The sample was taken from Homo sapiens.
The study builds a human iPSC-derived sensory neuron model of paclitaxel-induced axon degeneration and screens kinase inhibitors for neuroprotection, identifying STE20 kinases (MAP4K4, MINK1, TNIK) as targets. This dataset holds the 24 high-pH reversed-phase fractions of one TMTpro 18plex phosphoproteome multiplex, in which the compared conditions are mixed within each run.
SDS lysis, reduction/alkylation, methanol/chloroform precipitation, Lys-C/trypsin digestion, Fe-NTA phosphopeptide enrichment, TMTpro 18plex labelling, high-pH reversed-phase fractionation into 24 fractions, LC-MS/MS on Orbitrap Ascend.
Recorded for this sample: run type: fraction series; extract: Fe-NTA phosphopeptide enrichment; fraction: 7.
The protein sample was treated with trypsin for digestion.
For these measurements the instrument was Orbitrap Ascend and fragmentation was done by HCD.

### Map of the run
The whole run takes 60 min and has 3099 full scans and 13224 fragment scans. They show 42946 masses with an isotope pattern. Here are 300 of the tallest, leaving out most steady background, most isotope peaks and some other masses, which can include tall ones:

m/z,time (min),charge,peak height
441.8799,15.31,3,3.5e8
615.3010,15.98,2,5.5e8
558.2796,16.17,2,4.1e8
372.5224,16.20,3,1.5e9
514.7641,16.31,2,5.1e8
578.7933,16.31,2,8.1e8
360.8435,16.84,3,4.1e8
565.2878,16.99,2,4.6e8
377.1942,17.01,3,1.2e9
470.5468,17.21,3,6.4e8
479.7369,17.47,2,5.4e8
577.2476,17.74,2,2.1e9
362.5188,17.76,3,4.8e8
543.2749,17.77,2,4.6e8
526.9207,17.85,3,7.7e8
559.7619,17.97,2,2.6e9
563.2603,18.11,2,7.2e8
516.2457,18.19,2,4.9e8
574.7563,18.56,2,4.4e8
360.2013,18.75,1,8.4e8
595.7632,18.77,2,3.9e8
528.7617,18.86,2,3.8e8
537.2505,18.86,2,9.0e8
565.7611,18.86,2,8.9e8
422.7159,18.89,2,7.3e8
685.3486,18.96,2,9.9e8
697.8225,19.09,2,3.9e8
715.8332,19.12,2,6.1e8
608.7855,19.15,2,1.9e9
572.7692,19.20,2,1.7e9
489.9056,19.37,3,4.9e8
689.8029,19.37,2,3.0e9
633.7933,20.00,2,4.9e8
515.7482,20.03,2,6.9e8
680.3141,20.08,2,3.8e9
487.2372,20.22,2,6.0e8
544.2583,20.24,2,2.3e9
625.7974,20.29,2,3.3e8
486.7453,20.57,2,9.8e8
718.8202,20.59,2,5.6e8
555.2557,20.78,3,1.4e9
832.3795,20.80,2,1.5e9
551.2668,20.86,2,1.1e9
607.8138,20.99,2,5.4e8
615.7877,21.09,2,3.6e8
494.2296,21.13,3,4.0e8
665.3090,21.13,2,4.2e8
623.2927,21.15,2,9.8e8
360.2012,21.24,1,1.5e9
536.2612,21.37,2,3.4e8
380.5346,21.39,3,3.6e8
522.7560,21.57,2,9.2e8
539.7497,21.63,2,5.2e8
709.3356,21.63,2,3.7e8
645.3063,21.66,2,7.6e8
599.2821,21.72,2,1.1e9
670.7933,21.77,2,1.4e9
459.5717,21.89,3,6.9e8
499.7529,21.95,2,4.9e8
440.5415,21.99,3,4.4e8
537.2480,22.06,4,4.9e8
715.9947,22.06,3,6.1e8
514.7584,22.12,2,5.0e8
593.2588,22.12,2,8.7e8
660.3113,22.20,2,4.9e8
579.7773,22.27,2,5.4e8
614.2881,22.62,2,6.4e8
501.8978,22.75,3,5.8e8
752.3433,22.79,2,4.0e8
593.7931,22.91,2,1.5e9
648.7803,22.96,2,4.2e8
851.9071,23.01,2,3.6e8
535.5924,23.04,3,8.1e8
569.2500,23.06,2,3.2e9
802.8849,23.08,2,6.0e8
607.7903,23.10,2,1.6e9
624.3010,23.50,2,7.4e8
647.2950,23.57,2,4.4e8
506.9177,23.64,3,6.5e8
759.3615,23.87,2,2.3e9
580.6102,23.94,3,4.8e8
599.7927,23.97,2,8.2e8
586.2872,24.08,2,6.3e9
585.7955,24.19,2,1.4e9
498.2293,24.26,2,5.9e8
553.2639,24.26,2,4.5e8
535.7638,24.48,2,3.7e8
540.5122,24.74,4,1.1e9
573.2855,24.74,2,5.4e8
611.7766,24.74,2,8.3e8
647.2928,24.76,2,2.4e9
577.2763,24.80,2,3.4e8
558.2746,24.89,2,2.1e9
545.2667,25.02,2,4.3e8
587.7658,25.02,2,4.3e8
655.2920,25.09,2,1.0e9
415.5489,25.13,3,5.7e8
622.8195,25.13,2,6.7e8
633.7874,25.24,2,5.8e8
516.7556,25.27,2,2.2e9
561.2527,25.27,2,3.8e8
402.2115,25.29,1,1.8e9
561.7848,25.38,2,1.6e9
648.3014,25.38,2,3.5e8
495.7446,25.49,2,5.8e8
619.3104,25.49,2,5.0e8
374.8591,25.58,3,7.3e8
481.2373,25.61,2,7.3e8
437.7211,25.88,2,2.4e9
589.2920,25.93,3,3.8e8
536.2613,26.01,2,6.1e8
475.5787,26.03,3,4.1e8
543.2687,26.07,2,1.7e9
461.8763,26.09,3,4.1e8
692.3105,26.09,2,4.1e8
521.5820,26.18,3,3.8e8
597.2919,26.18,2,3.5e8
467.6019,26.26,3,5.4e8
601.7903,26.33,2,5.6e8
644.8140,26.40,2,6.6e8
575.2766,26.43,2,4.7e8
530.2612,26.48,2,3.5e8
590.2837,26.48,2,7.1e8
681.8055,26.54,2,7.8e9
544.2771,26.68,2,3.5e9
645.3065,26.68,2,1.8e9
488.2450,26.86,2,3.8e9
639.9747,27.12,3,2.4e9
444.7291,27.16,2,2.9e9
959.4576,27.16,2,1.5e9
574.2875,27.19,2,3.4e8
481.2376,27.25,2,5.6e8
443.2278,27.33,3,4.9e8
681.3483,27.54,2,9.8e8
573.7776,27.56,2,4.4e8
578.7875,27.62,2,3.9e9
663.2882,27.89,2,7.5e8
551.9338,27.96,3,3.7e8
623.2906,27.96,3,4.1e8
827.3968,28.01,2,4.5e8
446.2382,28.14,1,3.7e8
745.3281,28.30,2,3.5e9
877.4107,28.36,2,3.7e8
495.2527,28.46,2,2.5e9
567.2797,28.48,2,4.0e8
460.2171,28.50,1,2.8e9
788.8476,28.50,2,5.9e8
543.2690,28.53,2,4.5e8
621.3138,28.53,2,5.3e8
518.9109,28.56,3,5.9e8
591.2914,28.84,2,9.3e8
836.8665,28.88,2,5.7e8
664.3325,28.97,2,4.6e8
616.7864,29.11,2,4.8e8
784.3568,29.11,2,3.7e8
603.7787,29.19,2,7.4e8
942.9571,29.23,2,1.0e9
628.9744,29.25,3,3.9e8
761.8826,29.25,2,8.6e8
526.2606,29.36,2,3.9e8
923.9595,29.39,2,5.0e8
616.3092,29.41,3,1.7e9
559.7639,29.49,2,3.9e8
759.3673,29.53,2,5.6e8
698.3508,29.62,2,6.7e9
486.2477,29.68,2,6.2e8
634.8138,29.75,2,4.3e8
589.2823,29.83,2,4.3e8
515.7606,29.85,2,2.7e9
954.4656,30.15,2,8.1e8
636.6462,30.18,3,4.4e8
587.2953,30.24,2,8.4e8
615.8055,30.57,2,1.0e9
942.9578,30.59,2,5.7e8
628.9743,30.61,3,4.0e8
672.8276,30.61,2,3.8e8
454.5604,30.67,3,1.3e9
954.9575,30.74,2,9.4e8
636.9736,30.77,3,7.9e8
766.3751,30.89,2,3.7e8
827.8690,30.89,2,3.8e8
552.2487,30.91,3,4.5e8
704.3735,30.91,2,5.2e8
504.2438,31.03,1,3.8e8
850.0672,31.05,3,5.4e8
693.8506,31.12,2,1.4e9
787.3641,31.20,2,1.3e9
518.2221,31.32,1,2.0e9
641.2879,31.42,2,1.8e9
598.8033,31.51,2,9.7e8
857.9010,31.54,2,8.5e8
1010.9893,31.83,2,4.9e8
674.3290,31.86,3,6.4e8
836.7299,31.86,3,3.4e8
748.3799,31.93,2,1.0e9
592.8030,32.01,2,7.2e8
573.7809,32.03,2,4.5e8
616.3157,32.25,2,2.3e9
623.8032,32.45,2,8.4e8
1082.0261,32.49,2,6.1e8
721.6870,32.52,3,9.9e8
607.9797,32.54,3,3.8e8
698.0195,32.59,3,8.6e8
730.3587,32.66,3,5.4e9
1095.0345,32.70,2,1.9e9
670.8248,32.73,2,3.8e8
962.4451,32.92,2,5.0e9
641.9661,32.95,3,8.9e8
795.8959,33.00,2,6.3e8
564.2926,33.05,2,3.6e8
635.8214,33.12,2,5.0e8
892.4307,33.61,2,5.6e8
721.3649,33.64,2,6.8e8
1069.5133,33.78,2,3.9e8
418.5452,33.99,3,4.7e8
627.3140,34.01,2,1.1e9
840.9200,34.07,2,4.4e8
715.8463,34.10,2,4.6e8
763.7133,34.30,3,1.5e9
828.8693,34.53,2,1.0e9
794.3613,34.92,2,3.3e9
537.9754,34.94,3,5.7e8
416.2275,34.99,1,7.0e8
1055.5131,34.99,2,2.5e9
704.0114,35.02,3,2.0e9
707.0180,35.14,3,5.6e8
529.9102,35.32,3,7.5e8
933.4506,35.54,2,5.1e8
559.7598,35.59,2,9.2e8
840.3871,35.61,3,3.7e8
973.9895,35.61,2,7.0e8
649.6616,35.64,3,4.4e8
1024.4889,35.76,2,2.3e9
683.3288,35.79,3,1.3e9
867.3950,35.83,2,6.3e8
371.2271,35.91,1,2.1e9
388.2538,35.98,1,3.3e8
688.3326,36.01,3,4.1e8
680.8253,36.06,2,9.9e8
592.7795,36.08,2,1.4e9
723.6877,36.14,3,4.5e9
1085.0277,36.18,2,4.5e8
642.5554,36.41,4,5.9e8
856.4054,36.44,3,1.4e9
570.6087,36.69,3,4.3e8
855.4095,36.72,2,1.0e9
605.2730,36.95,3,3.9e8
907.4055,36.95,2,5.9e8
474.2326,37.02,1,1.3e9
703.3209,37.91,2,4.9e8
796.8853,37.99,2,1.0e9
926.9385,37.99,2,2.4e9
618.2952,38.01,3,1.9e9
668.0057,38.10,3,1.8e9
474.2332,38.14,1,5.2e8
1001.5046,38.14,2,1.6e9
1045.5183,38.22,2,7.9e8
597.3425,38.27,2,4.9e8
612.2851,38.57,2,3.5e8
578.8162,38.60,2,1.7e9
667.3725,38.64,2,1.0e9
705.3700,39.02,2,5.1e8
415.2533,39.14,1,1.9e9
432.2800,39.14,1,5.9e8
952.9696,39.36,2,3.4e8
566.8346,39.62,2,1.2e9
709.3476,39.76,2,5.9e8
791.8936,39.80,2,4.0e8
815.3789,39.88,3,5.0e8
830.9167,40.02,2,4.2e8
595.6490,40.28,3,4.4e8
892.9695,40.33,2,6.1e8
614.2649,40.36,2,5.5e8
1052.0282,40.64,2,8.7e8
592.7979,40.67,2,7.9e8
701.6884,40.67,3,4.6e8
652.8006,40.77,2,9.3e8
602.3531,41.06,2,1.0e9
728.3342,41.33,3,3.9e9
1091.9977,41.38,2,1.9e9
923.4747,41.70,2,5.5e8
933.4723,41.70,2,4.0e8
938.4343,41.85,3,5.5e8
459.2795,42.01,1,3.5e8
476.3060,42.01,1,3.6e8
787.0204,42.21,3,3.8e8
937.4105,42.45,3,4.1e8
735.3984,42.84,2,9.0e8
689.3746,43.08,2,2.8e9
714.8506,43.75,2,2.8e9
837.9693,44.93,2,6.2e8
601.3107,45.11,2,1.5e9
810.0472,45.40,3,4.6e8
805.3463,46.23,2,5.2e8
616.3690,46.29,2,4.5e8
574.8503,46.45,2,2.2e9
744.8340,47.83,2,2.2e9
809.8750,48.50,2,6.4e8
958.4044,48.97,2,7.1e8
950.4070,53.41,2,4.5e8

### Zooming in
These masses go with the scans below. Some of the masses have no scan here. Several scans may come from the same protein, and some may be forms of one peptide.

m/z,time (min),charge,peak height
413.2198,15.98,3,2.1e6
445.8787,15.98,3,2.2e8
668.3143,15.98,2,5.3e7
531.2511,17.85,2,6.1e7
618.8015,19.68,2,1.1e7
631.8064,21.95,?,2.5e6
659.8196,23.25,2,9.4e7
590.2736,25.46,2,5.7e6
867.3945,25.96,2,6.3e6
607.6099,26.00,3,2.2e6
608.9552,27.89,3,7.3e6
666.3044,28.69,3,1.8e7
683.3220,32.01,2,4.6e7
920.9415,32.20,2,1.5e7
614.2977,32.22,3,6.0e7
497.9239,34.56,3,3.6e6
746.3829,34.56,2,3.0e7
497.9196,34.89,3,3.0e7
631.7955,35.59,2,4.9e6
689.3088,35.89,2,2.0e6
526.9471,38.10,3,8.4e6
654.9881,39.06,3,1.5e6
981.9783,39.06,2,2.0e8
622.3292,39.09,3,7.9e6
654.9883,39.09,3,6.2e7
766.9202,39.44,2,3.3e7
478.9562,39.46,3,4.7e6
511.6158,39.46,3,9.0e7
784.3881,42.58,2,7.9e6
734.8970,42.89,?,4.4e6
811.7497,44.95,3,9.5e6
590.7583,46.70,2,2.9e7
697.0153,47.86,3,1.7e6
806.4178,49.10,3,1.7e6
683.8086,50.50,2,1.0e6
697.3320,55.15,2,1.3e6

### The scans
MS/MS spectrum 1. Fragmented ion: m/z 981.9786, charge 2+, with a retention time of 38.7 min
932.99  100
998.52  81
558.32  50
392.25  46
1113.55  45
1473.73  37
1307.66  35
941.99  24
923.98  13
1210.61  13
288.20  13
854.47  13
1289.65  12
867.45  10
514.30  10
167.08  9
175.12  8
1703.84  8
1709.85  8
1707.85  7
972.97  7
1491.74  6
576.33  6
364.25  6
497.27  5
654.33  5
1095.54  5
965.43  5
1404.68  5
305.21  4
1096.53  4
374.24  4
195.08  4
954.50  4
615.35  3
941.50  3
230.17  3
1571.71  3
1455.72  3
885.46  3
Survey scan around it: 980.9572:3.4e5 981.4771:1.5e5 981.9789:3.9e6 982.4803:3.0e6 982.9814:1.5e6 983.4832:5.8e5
First choice: [+304.2071]-SPS[+79.9663]PPDGSPAATPEIR (prob. 99%)
Ion assignments: {"175.12": "y1", "288.20": "y2", "305.21": "tag ion", "364.25": "a1", "392.25": "b1", "497.27": "y4-NH3", "514.30": "y4", "558.32": "b3-H3PO4", "615.35": "y5", "654.33": "y13^2", "854.47": "y8", "867.45": "b6-H3PO4", "932.99": "p-H3PO4^2", "941.50": "y9", "965.43": "b6", "972.97": "p-H2O^2", "998.52": "y10", "1095.54": "y11-H2O", "1096.53": "y11-NH3", "1113.55": "y11", "1210.61": "y12", "1289.65": "y13-H2O", "1307.66": "y13", "1473.73": "y15-H3PO4", "1571.71": "y15"}

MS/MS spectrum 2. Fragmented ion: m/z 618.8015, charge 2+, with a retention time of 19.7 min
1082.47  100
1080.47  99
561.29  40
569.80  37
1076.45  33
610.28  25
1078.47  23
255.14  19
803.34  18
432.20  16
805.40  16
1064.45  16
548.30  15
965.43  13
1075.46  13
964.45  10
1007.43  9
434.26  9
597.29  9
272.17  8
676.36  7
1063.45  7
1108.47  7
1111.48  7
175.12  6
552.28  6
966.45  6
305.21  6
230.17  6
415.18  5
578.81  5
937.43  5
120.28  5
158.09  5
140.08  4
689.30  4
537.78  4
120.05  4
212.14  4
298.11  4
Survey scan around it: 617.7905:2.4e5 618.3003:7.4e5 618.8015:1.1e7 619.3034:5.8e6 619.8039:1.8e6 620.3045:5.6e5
First choice: [+304.2071]-ENQEC[+57.0215]PR (prob. 99%)
Ion assignments: {"158.09": "y1-NH3", "175.12": "y1", "255.14": "y2-NH3", "272.17": "y2", "305.21": "tag ion", "415.18": "y3-NH3", "432.20": "y3", "434.26": "b1", "548.30": "b2", "676.36": "b3", "689.30": "y5", "803.34": "y6", "805.40": "b4", "937.43": "a5", "965.43": "b5"}

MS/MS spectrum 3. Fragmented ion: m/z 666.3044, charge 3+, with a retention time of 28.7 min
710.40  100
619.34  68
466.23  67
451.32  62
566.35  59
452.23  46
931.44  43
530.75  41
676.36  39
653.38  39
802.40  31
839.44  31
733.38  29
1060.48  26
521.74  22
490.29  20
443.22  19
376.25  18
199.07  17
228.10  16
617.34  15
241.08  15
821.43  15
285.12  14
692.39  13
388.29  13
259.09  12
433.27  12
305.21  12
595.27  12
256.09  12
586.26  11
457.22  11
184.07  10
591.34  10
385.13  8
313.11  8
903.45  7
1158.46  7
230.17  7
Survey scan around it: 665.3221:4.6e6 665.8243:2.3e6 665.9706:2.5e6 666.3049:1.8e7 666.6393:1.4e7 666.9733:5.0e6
First choice: [+304.2071]-AGGEGGS[+79.9663]EEEGSDK[+304.2071] (prob. 99%)
Ion assignments: {"241.08": "internal-EE-H2O", "259.09": "internal-EE", "305.21": "tag ion", "376.25": "b1", "433.27": "b2", "451.32": "y1", "490.29": "b3", "566.35": "y2", "591.34": "a4", "619.34": "b4", "653.38": "y3", "676.36": "b5", "692.39": "y4-H2O", "710.40": "y4", "733.38": "b6", "802.40": "b7-H3PO4", "821.43": "y5-H2O", "839.44": "y5", "931.44": "b8-H3PO4", "1060.48": "b9-H3PO4", "1158.46": "b9"}

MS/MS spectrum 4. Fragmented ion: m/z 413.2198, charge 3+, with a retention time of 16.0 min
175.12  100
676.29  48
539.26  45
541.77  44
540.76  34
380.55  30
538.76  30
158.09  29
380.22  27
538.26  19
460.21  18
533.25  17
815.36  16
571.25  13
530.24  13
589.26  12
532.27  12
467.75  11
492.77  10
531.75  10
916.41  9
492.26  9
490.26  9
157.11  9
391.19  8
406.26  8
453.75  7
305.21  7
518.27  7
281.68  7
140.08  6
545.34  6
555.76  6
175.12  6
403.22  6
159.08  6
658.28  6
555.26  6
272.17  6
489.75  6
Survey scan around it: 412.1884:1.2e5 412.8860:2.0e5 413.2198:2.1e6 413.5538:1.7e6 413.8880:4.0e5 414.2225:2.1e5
First choice: [+304.2071]-TRSES[-18.0106]SER (prob. 85%); else [+304.2071]-TRSESS[-18.0106]ER (prob. 5%)
The site of the modification is ambiguous.
Ion assignments under the best match: {"157.11": "y1-H2O", "158.09": "y1-NH3", "175.12": "y1", "281.68": "b2^2", "305.21": "tag ion", "391.19": "y3", "406.26": "b1", "460.21": "y4", "467.75": "b6^2", "532.27": "b7^2", "545.34": "b2-NH3", "571.25": "y5-H2O", "589.26": "y5", "658.28": "y6-H2O", "676.29": "y6", "815.36": "y7-NH3"}

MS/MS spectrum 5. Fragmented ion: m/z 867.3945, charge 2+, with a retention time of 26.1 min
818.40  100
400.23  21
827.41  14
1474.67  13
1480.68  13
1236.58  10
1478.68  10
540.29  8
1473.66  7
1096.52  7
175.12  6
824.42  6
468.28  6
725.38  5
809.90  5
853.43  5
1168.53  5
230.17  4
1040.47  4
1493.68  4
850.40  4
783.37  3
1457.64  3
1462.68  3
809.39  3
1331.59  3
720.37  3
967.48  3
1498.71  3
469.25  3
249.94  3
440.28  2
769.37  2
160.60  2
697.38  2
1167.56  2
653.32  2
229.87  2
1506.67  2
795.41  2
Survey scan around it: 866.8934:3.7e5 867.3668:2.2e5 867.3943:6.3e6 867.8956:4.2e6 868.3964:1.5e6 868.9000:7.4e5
First choice: [+304.2071]-YQEQGGEAS[+79.9663]PQR (prob. 99%)
Ion assignments: {"175.12": "y1", "400.23": "y3", "440.28": "a1", "468.28": "b1", "469.25": "y4-H3PO4", "540.29": "y5-H3PO4", "697.38": "a3", "725.38": "b3", "783.37": "y8-H3PO4", "818.40": "p-H3PO4^2", "853.43": "b4", "967.48": "b6", "1040.47": "y10-H3PO4", "1096.52": "b7", "1167.56": "b8", "1168.53": "y11-H3PO4", "1236.58": "b9-H3PO4"}

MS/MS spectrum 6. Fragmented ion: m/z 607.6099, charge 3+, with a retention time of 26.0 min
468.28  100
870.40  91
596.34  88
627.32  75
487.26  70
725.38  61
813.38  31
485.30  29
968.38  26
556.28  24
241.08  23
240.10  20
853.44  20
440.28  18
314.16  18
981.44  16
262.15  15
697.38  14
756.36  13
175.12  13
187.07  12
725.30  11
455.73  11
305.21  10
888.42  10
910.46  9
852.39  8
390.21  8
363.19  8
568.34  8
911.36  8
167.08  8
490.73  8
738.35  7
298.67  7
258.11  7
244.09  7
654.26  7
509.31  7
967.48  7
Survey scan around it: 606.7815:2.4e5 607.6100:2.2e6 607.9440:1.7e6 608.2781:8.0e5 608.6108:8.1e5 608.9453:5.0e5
First choice: [+304.2071]-YQEQGGEAS[+79.9663]PQSR (prob. 99%)
Ion assignments: {"175.12": "y1", "187.07": "internal-GE", "240.10": "internal-QE-H2O", "244.09": "internal-GGE", "258.11": "internal-QE", "262.15": "y2", "305.21": "tag ion", "314.16": "y6-H3PO4^2", "390.21": "y3", "440.28": "a1", "468.28": "b1", "487.26": "y4", "556.28": "y5-H3PO4", "568.34": "a2", "596.34": "b2", "627.32": "y6-H3PO4", "654.26": "y5", "697.38": "a3", "725.30": "y6", "725.38": "b3", "756.36": "y7-H3PO4", "813.38": "y8-H3PO4", "853.44": "b4", "870.40": "y9-H3PO4", "910.46": "b5", "911.36": "y8", "967.48": "b6", "968.38": "y9"}

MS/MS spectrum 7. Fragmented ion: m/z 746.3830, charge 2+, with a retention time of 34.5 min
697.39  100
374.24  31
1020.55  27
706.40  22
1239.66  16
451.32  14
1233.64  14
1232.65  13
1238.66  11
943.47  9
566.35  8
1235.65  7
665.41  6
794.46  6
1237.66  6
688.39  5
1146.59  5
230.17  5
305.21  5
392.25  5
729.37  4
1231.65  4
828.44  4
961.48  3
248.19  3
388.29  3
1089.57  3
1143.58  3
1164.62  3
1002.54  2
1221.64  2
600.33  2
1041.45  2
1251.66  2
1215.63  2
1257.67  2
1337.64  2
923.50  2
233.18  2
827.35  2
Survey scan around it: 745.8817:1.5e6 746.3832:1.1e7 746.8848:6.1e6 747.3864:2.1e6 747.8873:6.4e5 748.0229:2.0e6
First choice: [+304.2071]-S[+79.9663]PEEVDK[+304.2071] (prob. 99%)
Ion assignments: {"305.21": "tag ion", "451.32": "y1", "566.35": "y2", "600.33": "b3-H3PO4", "665.41": "y3", "697.39": "p-H3PO4^2", "729.37": "b4-H3PO4", "794.46": "y4", "827.35": "b4", "828.44": "b5-H3PO4", "923.50": "y5", "943.47": "b6-H3PO4", "1002.54": "y6-H2O", "1020.55": "y6", "1041.45": "b6"}

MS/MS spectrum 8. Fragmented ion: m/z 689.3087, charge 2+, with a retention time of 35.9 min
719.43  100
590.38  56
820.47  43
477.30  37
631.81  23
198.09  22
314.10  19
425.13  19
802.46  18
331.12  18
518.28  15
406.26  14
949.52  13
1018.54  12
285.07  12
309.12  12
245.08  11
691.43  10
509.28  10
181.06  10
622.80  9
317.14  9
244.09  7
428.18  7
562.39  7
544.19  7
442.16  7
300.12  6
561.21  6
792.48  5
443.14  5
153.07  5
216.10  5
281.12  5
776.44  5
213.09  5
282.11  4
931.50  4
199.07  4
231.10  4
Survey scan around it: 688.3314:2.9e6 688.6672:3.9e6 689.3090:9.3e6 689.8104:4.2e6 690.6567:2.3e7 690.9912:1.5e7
First choice: [+304.2071]-TALETES[+79.9663]QD (prob. 99%)
Ion assignments: {"213.09": "internal-ET-H2O", "231.10": "internal-ET", "244.09": "y2-H2O", "245.08": "y2-NH3", "331.12": "y3-H3PO4", "406.26": "b1", "477.30": "b2", "561.21": "y5-H3PO4", "562.39": "a3", "590.38": "b3", "691.43": "a4", "719.43": "b4", "792.48": "a5", "802.46": "b5-H2O", "820.47": "b5", "931.50": "b6-H2O", "949.52": "b6", "1018.54": "b7-H3PO4"}

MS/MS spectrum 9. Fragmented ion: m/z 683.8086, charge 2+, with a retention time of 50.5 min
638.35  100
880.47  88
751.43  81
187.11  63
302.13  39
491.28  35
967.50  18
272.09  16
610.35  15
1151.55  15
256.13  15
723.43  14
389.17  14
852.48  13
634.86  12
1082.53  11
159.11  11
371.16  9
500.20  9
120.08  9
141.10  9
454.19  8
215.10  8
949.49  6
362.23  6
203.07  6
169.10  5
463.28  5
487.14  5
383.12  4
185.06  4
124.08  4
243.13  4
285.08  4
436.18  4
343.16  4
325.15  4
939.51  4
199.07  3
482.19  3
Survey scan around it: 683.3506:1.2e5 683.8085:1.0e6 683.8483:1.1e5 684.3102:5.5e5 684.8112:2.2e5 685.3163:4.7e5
First choice: [+304.2071]-GEFLESDS[+79.9663]V (prob. 99%)
Ion assignments: {"120.08": "imm(F)", "185.06": "internal-SD-H2O", "187.11": "y2-H3PO4", "203.07": "internal-SD", "243.13": "internal-LE", "285.08": "y2", "302.13": "y3-H3PO4", "362.23": "b1", "389.17": "y4-H3PO4", "463.28": "a2", "487.14": "y4", "491.28": "b2", "610.35": "a3", "638.35": "b3", "723.43": "a4", "751.43": "b4", "852.48": "a5", "880.47": "b5", "939.51": "a6", "949.49": "b6-H2O", "967.50": "b6", "1082.53": "b7", "1151.55": "b8-H3PO4"}

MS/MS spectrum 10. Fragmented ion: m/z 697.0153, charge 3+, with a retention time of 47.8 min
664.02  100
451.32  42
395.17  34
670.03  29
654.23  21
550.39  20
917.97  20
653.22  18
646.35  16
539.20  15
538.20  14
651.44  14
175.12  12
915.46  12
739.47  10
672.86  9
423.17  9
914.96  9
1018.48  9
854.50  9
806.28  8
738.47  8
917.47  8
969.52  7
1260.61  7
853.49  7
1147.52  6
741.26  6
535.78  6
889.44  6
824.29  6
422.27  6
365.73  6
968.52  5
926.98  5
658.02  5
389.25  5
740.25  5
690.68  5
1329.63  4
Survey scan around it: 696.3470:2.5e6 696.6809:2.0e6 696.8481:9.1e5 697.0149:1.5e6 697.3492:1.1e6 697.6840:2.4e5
First choice: [+304.2071]-SLRS[+79.9663]LEEQDQETLR as its M+1 isotope (prob. 70%); else [+304.2071]-S[+79.9663]LRSLEEQDQETLR as its M+1 isotope (prob. 30%)
The site of the modification is ambiguous.
Ion assignments under the best match: {"175.12": "y1", "365.73": "b4-H3PO4^2", "389.25": "y3", "422.27": "b5-H3PO4^2", "535.78": "b6^2", "646.35": "y5", "664.02": "p-H3PO4^3", "672.86": "b9-H3PO4^2", "690.68": "p-H2O^3", "889.44": "y7", "1018.48": "y8", "1147.52": "y9", "1260.61": "y10", "1329.63": "y11-H3PO4"}

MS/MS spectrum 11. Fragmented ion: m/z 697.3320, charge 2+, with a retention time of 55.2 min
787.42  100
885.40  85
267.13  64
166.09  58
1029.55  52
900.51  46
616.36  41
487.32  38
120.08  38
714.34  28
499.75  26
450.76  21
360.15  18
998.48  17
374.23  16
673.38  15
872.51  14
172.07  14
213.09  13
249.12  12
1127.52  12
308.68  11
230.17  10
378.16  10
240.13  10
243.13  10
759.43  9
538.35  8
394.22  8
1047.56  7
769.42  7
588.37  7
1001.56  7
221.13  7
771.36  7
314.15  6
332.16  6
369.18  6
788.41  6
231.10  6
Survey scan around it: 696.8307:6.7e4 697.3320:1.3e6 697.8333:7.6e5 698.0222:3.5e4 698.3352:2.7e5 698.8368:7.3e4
First choice: [+304.2071]-S[+79.9663]LEGNLETF (prob. 99%)
Ion assignments: {"120.08": "imm(F)", "166.09": "y1", "172.07": "internal-GN", "213.09": "internal-ET-H2O", "231.10": "internal-ET", "243.13": "internal-LE", "249.12": "y2-H2O", "267.13": "y2", "378.16": "y3-H2O", "487.32": "b2-H3PO4", "616.36": "b3-H3PO4", "673.38": "b4-H3PO4", "714.34": "b3", "771.36": "b4", "787.42": "b5-H3PO4", "885.40": "b5", "900.51": "b6-H3PO4", "998.48": "b6", "1029.55": "b7-H3PO4", "1127.52": "b7"}

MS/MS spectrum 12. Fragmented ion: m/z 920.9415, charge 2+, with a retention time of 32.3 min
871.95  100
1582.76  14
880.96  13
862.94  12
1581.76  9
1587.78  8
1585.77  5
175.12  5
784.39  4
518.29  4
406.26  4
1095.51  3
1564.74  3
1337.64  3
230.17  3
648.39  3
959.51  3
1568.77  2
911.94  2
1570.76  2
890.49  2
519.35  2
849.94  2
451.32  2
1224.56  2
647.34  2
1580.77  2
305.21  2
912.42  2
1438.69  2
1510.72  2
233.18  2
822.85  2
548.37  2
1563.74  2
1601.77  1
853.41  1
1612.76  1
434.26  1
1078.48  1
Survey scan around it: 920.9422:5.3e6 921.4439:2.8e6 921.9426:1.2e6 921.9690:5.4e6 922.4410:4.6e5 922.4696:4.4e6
First choice: [+304.2071]-TLENQS[+79.9663]HETLER (prob. 99%)
Ion assignments: {"175.12": "y1", "305.21": "tag ion", "406.26": "b1", "518.29": "y4", "519.35": "b2", "647.34": "y5", "648.39": "b3", "784.39": "y6", "853.41": "y7-H3PO4", "871.95": "p-H3PO4^2", "890.49": "b5", "911.94": "p-H2O^2", "912.42": "p-NH3^2", "959.51": "b6-H3PO4", "1095.51": "y9-H3PO4", "1224.56": "y10-H3PO4", "1337.64": "y11-H3PO4"}

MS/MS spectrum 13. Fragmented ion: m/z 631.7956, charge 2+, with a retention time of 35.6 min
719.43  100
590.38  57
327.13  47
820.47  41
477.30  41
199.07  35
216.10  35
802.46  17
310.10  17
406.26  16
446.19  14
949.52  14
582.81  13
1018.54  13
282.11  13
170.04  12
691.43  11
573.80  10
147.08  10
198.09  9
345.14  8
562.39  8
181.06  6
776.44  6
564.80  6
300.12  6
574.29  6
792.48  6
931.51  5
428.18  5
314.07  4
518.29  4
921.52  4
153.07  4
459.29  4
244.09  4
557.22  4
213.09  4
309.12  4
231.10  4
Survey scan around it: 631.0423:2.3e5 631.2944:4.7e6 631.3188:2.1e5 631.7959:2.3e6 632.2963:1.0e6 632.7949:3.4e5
Against scan 8, the neutral mass is about 115.03 Da lighter. Shared peaks include scan 8's b1, b2, b3, b4, b5 and b6.
First choice: [+304.2071]-TALETES[+79.9663]Q (prob. 99%)
Ion assignments: {"147.08": "y1", "213.09": "internal-ET-H2O", "216.10": "y2-H3PO4", "231.10": "internal-ET", "314.07": "y2", "345.14": "y3-H3PO4", "406.26": "b1", "446.19": "y4-H3PO4", "459.29": "b2-H2O", "477.30": "b2", "562.39": "a3", "582.81": "p-H3PO4^2", "590.38": "b3", "691.43": "a4", "719.43": "b4", "792.48": "a5", "802.46": "b5-H2O", "820.47": "b5", "921.52": "a6", "931.51": "b6-H2O", "949.52": "b6", "1018.54": "b7-H3PO4"}

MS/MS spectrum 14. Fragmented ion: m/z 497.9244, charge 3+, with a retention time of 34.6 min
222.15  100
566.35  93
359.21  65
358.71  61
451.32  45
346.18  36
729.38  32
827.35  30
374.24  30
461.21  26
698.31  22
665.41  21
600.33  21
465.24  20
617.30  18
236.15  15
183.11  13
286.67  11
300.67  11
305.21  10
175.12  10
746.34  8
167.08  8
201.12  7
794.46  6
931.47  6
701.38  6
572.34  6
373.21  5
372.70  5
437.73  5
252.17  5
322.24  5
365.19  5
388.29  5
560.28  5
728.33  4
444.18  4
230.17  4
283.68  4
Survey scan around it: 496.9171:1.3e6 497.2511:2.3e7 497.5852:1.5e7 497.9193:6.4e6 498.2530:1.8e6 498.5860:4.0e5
Same neutral mass as scan 7, in a different charge state and at about the same time. The peaks in common include scan 7's b4, y1, y2, y3 and y4.
First choice: [+304.2071]-S[+79.9663]PEEVDK[+304.2071] (prob. 99%)
Ion assignments: {"283.68": "y2^2", "305.21": "tag ion", "451.32": "y1", "566.35": "y2", "600.33": "b3-H3PO4", "665.41": "y3", "698.31": "b3", "729.38": "b4-H3PO4", "794.46": "y4", "827.35": "b4"}

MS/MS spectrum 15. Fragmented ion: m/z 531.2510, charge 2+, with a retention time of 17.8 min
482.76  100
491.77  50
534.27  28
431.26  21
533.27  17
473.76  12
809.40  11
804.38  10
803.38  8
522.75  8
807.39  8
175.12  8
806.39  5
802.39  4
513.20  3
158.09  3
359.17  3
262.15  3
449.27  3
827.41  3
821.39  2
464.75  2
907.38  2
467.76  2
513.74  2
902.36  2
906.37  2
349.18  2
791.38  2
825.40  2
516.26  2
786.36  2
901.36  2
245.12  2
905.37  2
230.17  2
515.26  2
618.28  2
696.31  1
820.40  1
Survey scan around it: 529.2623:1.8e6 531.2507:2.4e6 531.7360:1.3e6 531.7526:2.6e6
First choice: [+304.2071]-GS[+79.9663]PSSSR (prob. 98%)
Ion assignments: {"158.09": "y1-NH3", "175.12": "y1", "245.12": "y2-NH3", "262.15": "y2", "349.18": "y3", "431.26": "b2-H3PO4", "515.26": "y5-H2O", "522.75": "p-NH3^2", "533.27": "y5"}

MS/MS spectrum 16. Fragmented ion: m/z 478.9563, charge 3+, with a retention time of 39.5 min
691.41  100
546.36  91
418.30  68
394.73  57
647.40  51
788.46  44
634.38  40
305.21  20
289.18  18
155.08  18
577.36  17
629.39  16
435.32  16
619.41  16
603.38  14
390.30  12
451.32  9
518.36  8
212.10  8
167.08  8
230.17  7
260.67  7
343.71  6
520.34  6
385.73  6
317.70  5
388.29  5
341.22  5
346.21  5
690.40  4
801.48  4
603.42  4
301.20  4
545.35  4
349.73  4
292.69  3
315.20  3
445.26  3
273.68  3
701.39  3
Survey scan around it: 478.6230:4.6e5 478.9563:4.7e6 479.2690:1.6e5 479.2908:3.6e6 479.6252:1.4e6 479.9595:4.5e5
First choice: [+304.2071]-LQTPGGGS[-18.0106]K[+304.2071] (prob. 90%)
Ion assignments: {"155.08": "internal-PG", "212.10": "internal-PGG", "260.67": "y2^2", "289.18": "y3^2", "305.21": "tag ion", "317.70": "y4^2", "346.21": "y5^2", "385.73": "y6-H2O^2", "390.30": "a1", "394.73": "y6^2", "418.30": "b1", "445.26": "y7^2", "451.32": "y1", "518.36": "a2", "520.34": "y2", "546.36": "b2", "577.36": "y3", "619.41": "a3", "629.39": "b3-H2O", "634.38": "y4", "647.40": "b3", "691.41": "y5", "788.46": "y6", "801.48": "b5"}

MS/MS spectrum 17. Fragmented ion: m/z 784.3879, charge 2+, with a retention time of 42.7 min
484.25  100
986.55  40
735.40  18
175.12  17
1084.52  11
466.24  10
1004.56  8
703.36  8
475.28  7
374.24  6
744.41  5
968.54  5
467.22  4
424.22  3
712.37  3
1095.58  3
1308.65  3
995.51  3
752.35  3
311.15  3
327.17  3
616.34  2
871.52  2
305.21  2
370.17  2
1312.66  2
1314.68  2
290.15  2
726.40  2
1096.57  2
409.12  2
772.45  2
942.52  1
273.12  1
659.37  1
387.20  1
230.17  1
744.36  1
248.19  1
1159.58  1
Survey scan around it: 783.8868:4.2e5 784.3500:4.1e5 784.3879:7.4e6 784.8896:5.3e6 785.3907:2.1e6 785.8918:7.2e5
First choice: [+304.2071]-S[+79.9663]TPSLVDPPDR (prob. 98%)
Ion assignments: {"175.12": "y1", "273.12": "y2-NH3", "290.15": "y2", "305.21": "tag ion", "370.17": "y3-NH3", "387.20": "y3", "466.24": "y4-H2O", "467.22": "y4-NH3", "475.28": "b2-H3PO4", "484.25": "y4", "659.37": "b4-H3PO4", "735.40": "p-H3PO4^2", "772.45": "b5-H3PO4", "871.52": "b6-H3PO4", "986.55": "b7-H3PO4", "995.51": "y9", "1084.52": "b7", "1096.57": "y10"}

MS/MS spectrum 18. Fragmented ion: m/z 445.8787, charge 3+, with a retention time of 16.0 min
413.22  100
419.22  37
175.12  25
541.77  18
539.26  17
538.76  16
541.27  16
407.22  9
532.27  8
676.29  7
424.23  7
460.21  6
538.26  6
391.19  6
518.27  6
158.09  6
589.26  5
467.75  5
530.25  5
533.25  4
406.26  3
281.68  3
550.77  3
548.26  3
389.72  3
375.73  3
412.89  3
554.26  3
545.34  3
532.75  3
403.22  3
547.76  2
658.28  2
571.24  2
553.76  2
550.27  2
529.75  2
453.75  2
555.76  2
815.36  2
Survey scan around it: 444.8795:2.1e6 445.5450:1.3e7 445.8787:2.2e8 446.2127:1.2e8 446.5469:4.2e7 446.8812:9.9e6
Compared with scan 4, this peptide measures about 97.98 Da heavier. Shared peaks include that scan's b1, b2^2, y1 and y3.
First choice: [+304.2071]-TRSES[+79.9663]SER (prob. 98%)
Ion assignments: {"158.09": "y1-NH3", "175.12": "y1", "281.68": "b2^2", "389.72": "b4^2", "391.19": "y3", "406.26": "b1", "413.22": "p-H3PO4^3", "424.23": "b5-H3PO4^2", "460.21": "y4-H3PO4", "467.75": "b6-H3PO4^2", "532.27": "b7-H3PO4^2", "545.34": "b2-NH3", "589.26": "y5-H3PO4", "676.29": "y6-H3PO4"}

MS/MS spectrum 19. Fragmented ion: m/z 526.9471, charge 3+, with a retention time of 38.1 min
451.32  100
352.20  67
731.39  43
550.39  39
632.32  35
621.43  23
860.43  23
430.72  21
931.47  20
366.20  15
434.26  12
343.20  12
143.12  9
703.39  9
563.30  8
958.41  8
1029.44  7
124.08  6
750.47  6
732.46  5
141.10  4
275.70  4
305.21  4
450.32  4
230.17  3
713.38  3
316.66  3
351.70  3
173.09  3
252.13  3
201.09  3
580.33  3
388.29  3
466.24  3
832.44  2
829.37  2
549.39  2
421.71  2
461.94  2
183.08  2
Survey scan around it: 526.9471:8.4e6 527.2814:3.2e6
First choice: [+304.2071]-EES[+79.9663]VEAVK[+304.2071] (prob. 99%)
Ion assignments: {"173.09": "internal-EA-CO", "183.08": "internal-EA-H2O", "201.09": "internal-EA", "275.70": "y2^2", "305.21": "tag ion", "434.26": "b1", "451.32": "y1", "550.39": "y2", "563.30": "b2", "621.43": "y3", "632.32": "b3-H3PO4", "731.39": "b4-H3PO4", "732.46": "y4-H2O", "750.47": "y4", "829.37": "b4", "860.43": "b5-H3PO4", "931.47": "b6-H3PO4", "958.41": "b5", "1029.44": "b6"}

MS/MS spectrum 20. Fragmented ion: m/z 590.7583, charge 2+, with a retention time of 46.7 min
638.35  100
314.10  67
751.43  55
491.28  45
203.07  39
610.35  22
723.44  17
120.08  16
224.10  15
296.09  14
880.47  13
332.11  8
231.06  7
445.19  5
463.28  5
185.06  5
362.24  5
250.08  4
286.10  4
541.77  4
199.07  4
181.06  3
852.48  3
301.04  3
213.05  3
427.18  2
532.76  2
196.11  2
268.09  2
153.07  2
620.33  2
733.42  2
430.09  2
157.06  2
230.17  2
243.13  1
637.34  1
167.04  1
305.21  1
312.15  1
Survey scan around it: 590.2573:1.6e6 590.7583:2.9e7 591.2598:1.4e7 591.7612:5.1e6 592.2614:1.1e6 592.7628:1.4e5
Compared with scan 9, the neutral mass is about 186.10 Da lighter. Shared peaks include that scan's b1, b2, b3, b4 and b5. Shifted by that mass: scan 9's y4 to 301.04 (y2 here).
First choice: [+304.2071]-GEFLES[+79.9663]D (prob. 98%)
Ion assignments: {"120.08": "imm(F)", "203.07": "y2-H3PO4", "243.13": "internal-LE", "301.04": "y2", "305.21": "tag ion", "332.11": "y3-H3PO4", "362.24": "b1", "430.09": "y3", "445.19": "y4-H3PO4", "463.28": "a2", "491.28": "b2", "541.77": "p-H3PO4^2", "610.35": "a3", "620.33": "b3-H2O", "638.35": "b3", "723.44": "a4", "733.42": "b4-H2O", "751.43": "b4", "852.48": "a5", "880.47": "b5"}

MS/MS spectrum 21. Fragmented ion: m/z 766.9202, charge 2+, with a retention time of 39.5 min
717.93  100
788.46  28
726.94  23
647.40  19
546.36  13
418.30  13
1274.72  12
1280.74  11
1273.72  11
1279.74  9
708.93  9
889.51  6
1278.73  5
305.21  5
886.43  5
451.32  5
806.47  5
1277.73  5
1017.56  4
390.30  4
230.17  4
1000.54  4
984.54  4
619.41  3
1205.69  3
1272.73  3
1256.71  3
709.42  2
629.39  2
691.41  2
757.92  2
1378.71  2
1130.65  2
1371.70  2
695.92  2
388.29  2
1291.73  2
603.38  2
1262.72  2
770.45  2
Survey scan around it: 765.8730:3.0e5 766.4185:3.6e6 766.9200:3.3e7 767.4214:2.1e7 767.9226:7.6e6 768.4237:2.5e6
Against scan 16, the neutral mass is about 97.98 Da heavier. Shared peaks include scan 16's b1, b2, b3 and y1. Shifted by that mass: that scan's y6 to 886.43.
First choice: [+304.2071]-LQTPGGGS[+79.9663]K[+304.2071] (prob. 95%)
Ion assignments: {"305.21": "tag ion", "390.30": "a1", "418.30": "b1", "451.32": "y1", "546.36": "b2", "619.41": "a3", "629.39": "b3-H2O", "647.40": "b3", "691.41": "y5-H3PO4", "717.93": "p-H3PO4^2", "757.92": "p-H2O^2", "788.46": "y6-H3PO4", "886.43": "y6", "889.51": "y7-H3PO4", "984.54": "b8-H3PO4", "1017.56": "y8-H3PO4"}

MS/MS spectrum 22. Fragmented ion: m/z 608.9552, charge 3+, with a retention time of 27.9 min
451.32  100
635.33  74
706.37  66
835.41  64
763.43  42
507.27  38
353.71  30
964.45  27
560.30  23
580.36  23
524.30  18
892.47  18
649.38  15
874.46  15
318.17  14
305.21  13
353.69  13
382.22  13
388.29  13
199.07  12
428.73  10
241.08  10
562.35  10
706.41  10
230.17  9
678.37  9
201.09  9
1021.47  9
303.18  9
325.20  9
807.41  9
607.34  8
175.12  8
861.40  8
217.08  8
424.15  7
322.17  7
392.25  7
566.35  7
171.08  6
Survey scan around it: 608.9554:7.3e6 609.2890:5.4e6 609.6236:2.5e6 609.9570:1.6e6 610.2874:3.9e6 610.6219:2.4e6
First choice: [+304.2071]-SDQAEEGGS[+79.9663]EK[+304.2071] (prob. 99%)
Ion assignments: {"201.09": "internal-AE", "305.21": "tag ion", "325.20": "y3-H3PO4^2", "353.71": "y4-H3PO4^2", "382.22": "y5-H3PO4^2", "392.25": "b1", "451.32": "y1", "507.27": "b2", "562.35": "y2-H2O", "580.36": "y2", "607.34": "a3", "635.33": "b3", "649.38": "y3-H3PO4", "678.37": "a4", "706.37": "b4", "706.41": "y4-H3PO4", "763.43": "y5-H3PO4", "807.41": "a5", "835.41": "b5", "861.40": "y5", "892.47": "y6-H3PO4", "964.45": "b6", "1021.47": "b7"}

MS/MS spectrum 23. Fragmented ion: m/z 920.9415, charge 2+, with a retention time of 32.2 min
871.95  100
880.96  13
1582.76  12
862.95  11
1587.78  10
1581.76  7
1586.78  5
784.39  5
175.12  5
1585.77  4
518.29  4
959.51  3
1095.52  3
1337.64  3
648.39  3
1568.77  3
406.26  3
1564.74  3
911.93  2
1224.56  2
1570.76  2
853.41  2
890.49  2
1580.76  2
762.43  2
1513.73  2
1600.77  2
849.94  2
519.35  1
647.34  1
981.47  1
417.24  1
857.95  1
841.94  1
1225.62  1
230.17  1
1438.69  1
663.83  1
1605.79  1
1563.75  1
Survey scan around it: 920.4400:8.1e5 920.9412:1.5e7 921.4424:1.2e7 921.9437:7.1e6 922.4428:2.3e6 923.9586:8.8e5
Same precursor as scan 12 and at about the same time. Recurring here: that scan's b1, b2, b3, b5, y1, y4, y5 and y6.
First choice: [+304.2071]-TLENQS[+79.9663]HETLER (prob. 99%)
Ion assignments: {"175.12": "y1", "406.26": "b1", "417.24": "y3", "518.29": "y4", "519.35": "b2", "647.34": "y5", "648.39": "b3", "663.83": "b9-H3PO4^2", "762.43": "b4", "784.39": "y6", "853.41": "y7-H3PO4", "871.95": "p-H3PO4^2", "890.49": "b5", "911.93": "p-H2O^2", "959.51": "b6-H3PO4", "981.47": "y8-H3PO4", "1095.52": "y9-H3PO4", "1224.56": "y10-H3PO4", "1225.62": "b8-H3PO4", "1337.64": "y11-H3PO4", "1568.77": "b11-H3PO4"}

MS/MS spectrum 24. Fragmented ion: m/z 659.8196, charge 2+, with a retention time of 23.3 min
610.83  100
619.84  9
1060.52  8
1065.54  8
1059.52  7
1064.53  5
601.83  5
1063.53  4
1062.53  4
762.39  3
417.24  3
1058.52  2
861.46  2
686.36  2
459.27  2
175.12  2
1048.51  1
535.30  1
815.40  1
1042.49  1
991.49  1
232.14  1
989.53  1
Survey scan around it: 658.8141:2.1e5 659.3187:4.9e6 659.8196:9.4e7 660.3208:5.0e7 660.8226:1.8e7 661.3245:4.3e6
First choice: [+304.2071]-TESAS[+79.9663]VQGR (prob. 60%); else [+304.2071]-TES[+79.9663]ASVQGR (prob. 35%)
The site of the modification is ambiguous.
Ion assignments under the best match: {"175.12": "y1", "232.14": "y2", "459.27": "y4", "535.30": "b2", "610.83": "p-H3PO4^2", "686.36": "y7-H3PO4", "762.39": "b5-H3PO4", "815.40": "y8-H3PO4", "861.46": "b6-H3PO4", "989.53": "b7-H3PO4"}

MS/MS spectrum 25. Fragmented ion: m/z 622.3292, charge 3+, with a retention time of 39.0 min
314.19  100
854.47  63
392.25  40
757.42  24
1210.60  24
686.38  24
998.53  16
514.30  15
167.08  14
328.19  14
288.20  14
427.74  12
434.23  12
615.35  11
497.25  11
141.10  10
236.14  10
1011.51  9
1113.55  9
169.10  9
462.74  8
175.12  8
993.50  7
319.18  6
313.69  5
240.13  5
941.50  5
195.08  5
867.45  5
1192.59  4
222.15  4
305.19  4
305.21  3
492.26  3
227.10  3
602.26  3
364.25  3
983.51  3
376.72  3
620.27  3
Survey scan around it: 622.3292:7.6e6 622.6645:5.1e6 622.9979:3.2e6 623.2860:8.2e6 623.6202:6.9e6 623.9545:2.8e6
Against scan 1, this peptide measures about 97.98 Da lighter. Recurring here: scan 1's y2, y4, y5, y8, y9, y10, y11 and y12. Moved by the same mass: scan 1's b6 to 867.45.
First choice: [+304.2071]-SPS[-18.0106]PPDGSPAATPEIR (prob. 85%)
Ion assignments: {"141.10": "internal-PA-CO", "167.08": "internal-PS[-18.0106]", "169.10": "internal-PA", "175.12": "y1", "227.10": "internal-PE", "240.13": "internal-PAA", "288.20": "y2", "305.21": "tag ion", "364.25": "a1", "392.25": "b1", "427.74": "y8^2", "462.74": "y9-NH3^2", "514.30": "y4", "615.35": "y5", "686.38": "y6", "757.42": "y7", "854.47": "y8", "867.45": "b6", "941.50": "y9", "983.51": "a8", "993.50": "b8-H2O", "998.53": "y10", "1011.51": "b8", "1113.55": "y11", "1192.59": "y12-H2O", "1210.60": "y12"}

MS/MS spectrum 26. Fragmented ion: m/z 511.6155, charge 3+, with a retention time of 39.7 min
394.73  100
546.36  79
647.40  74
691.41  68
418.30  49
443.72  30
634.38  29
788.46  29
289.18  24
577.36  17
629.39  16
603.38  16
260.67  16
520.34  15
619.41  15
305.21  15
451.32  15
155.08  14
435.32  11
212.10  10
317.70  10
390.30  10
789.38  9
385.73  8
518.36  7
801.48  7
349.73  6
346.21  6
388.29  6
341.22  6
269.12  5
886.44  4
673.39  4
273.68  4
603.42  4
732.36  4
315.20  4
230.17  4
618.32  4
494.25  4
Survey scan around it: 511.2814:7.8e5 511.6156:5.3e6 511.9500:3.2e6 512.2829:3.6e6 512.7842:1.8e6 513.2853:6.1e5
The same neutral mass as scan 21, at another charge and at about the same time. Recurring here: that scan's b1, b2, b3, y1 and y6.
First choice: [+304.2071]-LQTPGGGS[+79.9663]K[+304.2071] (prob. 99%)
Ion assignments: {"155.08": "internal-PG", "212.10": "internal-PGG", "260.67": "y2-H3PO4^2", "269.12": "internal-PGGG", "289.18": "y3-H3PO4^2", "305.21": "tag ion", "317.70": "y4-H3PO4^2", "346.21": "y5-H3PO4^2", "390.30": "a1", "394.73": "y6-H3PO4^2", "418.30": "b1", "443.72": "y6^2", "451.32": "y1", "494.25": "y7^2", "518.36": "a2", "520.34": "y2-H3PO4", "546.36": "b2", "577.36": "y3-H3PO4", "618.32": "y2", "619.41": "a3", "629.39": "b3-H2O", "634.38": "y4-H3PO4", "647.40": "b3", "691.41": "y5-H3PO4", "732.36": "y4", "788.46": "y6-H3PO4", "789.38": "y5", "801.48": "b5", "886.44": "y6"}

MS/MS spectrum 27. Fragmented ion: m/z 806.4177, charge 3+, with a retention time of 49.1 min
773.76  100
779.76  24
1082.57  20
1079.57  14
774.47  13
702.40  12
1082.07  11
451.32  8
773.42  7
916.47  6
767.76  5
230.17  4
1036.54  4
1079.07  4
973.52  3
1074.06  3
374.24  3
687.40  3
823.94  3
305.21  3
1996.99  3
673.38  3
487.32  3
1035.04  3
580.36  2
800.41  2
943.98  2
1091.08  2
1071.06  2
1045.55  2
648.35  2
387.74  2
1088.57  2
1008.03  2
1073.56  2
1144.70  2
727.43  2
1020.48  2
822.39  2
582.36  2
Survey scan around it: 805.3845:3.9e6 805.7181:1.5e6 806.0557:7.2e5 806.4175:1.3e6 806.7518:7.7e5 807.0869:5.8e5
First choice: [+304.2071]-S[+79.9663]LGEQDQMTLRPPEK[+304.2071] (prob. 99%)
Ion assignments: {"305.21": "tag ion", "387.74": "y4^2", "451.32": "y1", "487.32": "b2-H3PO4", "580.36": "y2", "673.38": "b4-H3PO4", "702.40": "y9^2", "773.76": "p-H3PO4^3", "774.47": "y4", "800.41": "p-H2O^3", "822.39": "b11^2", "823.94": "y11^2", "916.47": "b6-H3PO4", "973.52": "y14^2", "1144.70": "y7"}

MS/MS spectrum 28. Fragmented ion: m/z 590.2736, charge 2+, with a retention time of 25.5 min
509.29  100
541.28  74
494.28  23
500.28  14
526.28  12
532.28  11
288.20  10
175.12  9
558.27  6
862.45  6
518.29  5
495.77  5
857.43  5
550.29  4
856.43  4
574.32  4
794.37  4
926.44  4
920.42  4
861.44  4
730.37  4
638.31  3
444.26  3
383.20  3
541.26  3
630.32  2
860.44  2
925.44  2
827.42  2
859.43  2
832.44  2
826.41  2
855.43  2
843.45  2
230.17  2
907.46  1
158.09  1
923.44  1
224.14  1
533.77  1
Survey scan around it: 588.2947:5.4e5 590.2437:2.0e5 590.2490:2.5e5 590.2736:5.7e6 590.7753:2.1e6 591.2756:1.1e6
First choice: [+304.2071]-M[+15.9949]GESS[+79.9663]LR (prob. 65%); else [+304.2071]-M[+15.9949]GES[+79.9663]SLR (prob. 35%)
The site of the modification is ambiguous.
Ion assignments under the best match: {"158.09": "y1-NH3", "175.12": "y1", "288.20": "y2", "444.26": "y4-H3PO4", "541.28": "p-H3PO4^2", "558.27": "p-CH4SO^2", "574.32": "b3-CH4SO", "630.32": "y6-H3PO4", "638.31": "b3", "794.37": "b5-H3PO4", "907.46": "b6-H3PO4"}

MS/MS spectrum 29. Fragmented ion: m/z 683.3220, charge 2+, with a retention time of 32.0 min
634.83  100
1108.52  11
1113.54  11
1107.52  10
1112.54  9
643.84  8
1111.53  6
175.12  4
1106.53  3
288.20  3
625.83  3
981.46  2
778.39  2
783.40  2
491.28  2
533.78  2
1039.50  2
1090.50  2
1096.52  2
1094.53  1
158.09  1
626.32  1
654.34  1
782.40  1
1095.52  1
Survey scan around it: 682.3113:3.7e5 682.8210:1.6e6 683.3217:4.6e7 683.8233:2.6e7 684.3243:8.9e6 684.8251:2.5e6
First choice: [+304.2071]-GEYQES[+79.9663]LR (prob. 90%)
Ion assignments: {"158.09": "y1-NH3", "175.12": "y1", "288.20": "y2", "491.28": "b2", "654.34": "b3", "782.40": "b4"}

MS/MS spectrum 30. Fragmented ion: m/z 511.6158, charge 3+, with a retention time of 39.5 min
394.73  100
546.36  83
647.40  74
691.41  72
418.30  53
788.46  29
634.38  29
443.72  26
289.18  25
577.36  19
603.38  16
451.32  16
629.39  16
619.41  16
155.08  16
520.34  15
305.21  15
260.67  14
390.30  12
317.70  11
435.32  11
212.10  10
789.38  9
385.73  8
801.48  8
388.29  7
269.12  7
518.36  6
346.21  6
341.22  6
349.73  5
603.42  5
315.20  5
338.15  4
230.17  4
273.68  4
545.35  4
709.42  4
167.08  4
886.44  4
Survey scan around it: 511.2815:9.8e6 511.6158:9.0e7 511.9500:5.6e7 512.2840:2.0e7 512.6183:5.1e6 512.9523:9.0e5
Same neutral mass as scan 21, in a different charge state and at about the same time. The peaks in common include that scan's b1, b2, b3, y1 and y6.
First choice: [+304.2071]-LQTPGGGS[+79.9663]K[+304.2071] (prob. 99%)
Ion assignments: {"155.08": "internal-PG", "212.10": "internal-PGG", "260.67": "y2-H3PO4^2", "269.12": "internal-PGGG", "289.18": "y3-H3PO4^2", "305.21": "tag ion", "317.70": "y4-H3PO4^2", "346.21": "y5-H3PO4^2", "390.30": "a1", "394.73": "y6-H3PO4^2", "418.30": "b1", "443.72": "y6^2", "451.32": "y1", "518.36": "a2", "520.34": "y2-H3PO4", "546.36": "b2", "577.36": "y3-H3PO4", "619.41": "a3", "629.39": "b3-H2O", "634.38": "y4-H3PO4", "647.40": "b3", "691.41": "y5-H3PO4", "788.46": "y6-H3PO4", "789.38": "y5", "801.48": "b5", "886.44": "y6"}

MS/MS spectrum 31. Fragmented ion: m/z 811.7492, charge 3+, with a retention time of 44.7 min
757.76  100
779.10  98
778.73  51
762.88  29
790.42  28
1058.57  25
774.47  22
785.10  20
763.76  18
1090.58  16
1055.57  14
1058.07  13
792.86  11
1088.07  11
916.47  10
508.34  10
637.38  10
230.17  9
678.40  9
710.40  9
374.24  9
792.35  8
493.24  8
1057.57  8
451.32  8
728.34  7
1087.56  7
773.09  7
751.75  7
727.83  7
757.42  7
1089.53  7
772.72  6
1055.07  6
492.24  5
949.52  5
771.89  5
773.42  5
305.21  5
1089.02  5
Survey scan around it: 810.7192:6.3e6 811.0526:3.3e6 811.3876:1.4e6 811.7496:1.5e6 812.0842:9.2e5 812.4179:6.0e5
Relative to scan 27, this peptide measures about 15.99 Da heavier. The peaks in common include scan 27's y1 and y4. Moved by the same mass, divided by the ion's charge: that scan's y9^2 to 710.40.
First choice: [+304.2071]-S[+79.9663]LGEQDQM[+15.9949]TLRPPEK[+304.2071] (prob. 60%)
Ion assignments: {"305.21": "tag ion", "451.32": "y1", "678.40": "y9-CH4SO^2", "710.40": "y9^2", "774.47": "y4", "779.10": "p-H3PO4^3", "790.42": "p-CH4SO^3", "916.47": "b6-H3PO4"}

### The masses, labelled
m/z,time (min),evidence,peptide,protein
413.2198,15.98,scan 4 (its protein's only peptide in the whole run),[+304.2071]-TRSES[-18.0106]SER (site uncertain),RBM27 (rests on one peptide)
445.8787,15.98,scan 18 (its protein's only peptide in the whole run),[+304.2071]-TRSES[+79.9663]SER,RBM27 (rests on one peptide)
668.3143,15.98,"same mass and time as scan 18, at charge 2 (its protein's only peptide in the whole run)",[+304.2071]-TRSES[+79.9663]SER,RBM27 (rests on one peptide)
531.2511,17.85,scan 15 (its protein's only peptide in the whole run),[+304.2071]-GS[+79.9663]PSSSR,USP6 (or a close relative) (rests on one peptide)
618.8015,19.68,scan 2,[+304.2071]-ENQEC[+57.0215]PR,NES
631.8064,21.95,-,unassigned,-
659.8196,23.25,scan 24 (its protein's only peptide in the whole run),[+304.2071]-TESAS[+79.9663]VQGR (site uncertain),RRBP1 (rests on one peptide)
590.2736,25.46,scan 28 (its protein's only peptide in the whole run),[+304.2071]-M[+15.9949]GESS[+79.9663]LR (site uncertain),SMARCA5 (or a close relative) (rests on one peptide)
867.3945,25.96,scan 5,[+304.2071]-YQEQGGEAS[+79.9663]PQR,DBNL
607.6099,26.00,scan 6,[+304.2071]-YQEQGGEAS[+79.9663]PQSR,a variant or close relative of DBNL
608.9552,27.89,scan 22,[+304.2071]-SDQAEEGGS[+79.9663]EK[+304.2071],NEFM
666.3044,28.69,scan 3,[+304.2071]-AGGEGGS[+79.9663]EEEGSDK[+304.2071],NEFM
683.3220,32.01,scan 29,[+304.2071]-GEYQES[+79.9663]LR,NES
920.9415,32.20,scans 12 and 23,[+304.2071]-TLENQS[+79.9663]HETLER,NES
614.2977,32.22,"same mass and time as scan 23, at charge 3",[+304.2071]-TLENQS[+79.9663]HETLER,NES
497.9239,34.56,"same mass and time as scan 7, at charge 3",[+304.2071]-S[+79.9663]PEEVDK[+304.2071],NES
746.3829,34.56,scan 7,[+304.2071]-S[+79.9663]PEEVDK[+304.2071],NES
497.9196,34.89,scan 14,[+304.2071]-S[+79.9663]PEEVDK[+304.2071],NES
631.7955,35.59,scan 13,[+304.2071]-TALETES[+79.9663]Q,NES
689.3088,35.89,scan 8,[+304.2071]-TALETES[+79.9663]QD,NES
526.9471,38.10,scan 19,[+304.2071]-EES[+79.9663]VEAVK[+304.2071],NES
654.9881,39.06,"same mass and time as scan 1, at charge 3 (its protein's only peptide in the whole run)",[+304.2071]-SPS[+79.9663]PPDGSPAATPEIR,BIN1 (rests on one peptide)
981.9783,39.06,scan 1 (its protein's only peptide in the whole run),[+304.2071]-SPS[+79.9663]PPDGSPAATPEIR,BIN1 (rests on one peptide)
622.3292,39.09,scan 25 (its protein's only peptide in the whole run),[+304.2071]-SPS[-18.0106]PPDGSPAATPEIR,BIN1 (rests on one peptide)
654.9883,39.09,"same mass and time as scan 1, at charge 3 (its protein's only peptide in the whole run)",[+304.2071]-SPS[+79.9663]PPDGSPAATPEIR,BIN1 (rests on one peptide)
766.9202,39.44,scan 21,[+304.2071]-LQTPGGGS[+79.9663]K[+304.2071],NES
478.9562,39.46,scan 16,[+304.2071]-LQTPGGGS[-18.0106]K[+304.2071],NES
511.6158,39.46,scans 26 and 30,[+304.2071]-LQTPGGGS[+79.9663]K[+304.2071],NES
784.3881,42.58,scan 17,[+304.2071]-S[+79.9663]TPSLVDPPDR,AKAP6
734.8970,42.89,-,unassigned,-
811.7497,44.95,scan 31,[+304.2071]-S[+79.9663]LGEQDQM[+15.9949]TLRPPEK[+304.2071] (uncertain),"NES, if the peptide is right"
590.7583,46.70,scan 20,[+304.2071]-GEFLES[+79.9663]D,NES
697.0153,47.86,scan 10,[+304.2071]-SLRS[+79.9663]LEEQDQETLR as its M+1 isotope (site uncertain),NES
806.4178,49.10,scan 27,[+304.2071]-S[+79.9663]LGEQDQMTLRPPEK[+304.2071],NES
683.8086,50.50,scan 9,[+304.2071]-GEFLESDS[+79.9663]V,NES
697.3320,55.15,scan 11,[+304.2071]-S[+79.9663]LEGNLETF,NES

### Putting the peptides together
- Scans 2, 7, 8, 9, 10, 11, 12, 13, 14, 16, 19, 20, 21, 23, 26, 27, 29 and 30: 13 peptides of Nestin (NES, P48681). These scans cover residues 313-321, 559-577, 638-646, 743-756, 768-782, 812-819, 905-911, 926-933, 1455-1463 and 1483-1491 of its 1621 residues. Scan 31 may belong here too.
- Scans 3 and 22: 2 peptides of Neurofilament medium polypeptide (NEFM, P07197). These scans cover residues 545-555 and 777-790 of its 916 residues.
- Scans 5 and 6: 2 peptides of Drebrin-like protein (DBNL, Q9UJU6) or of its close relatives.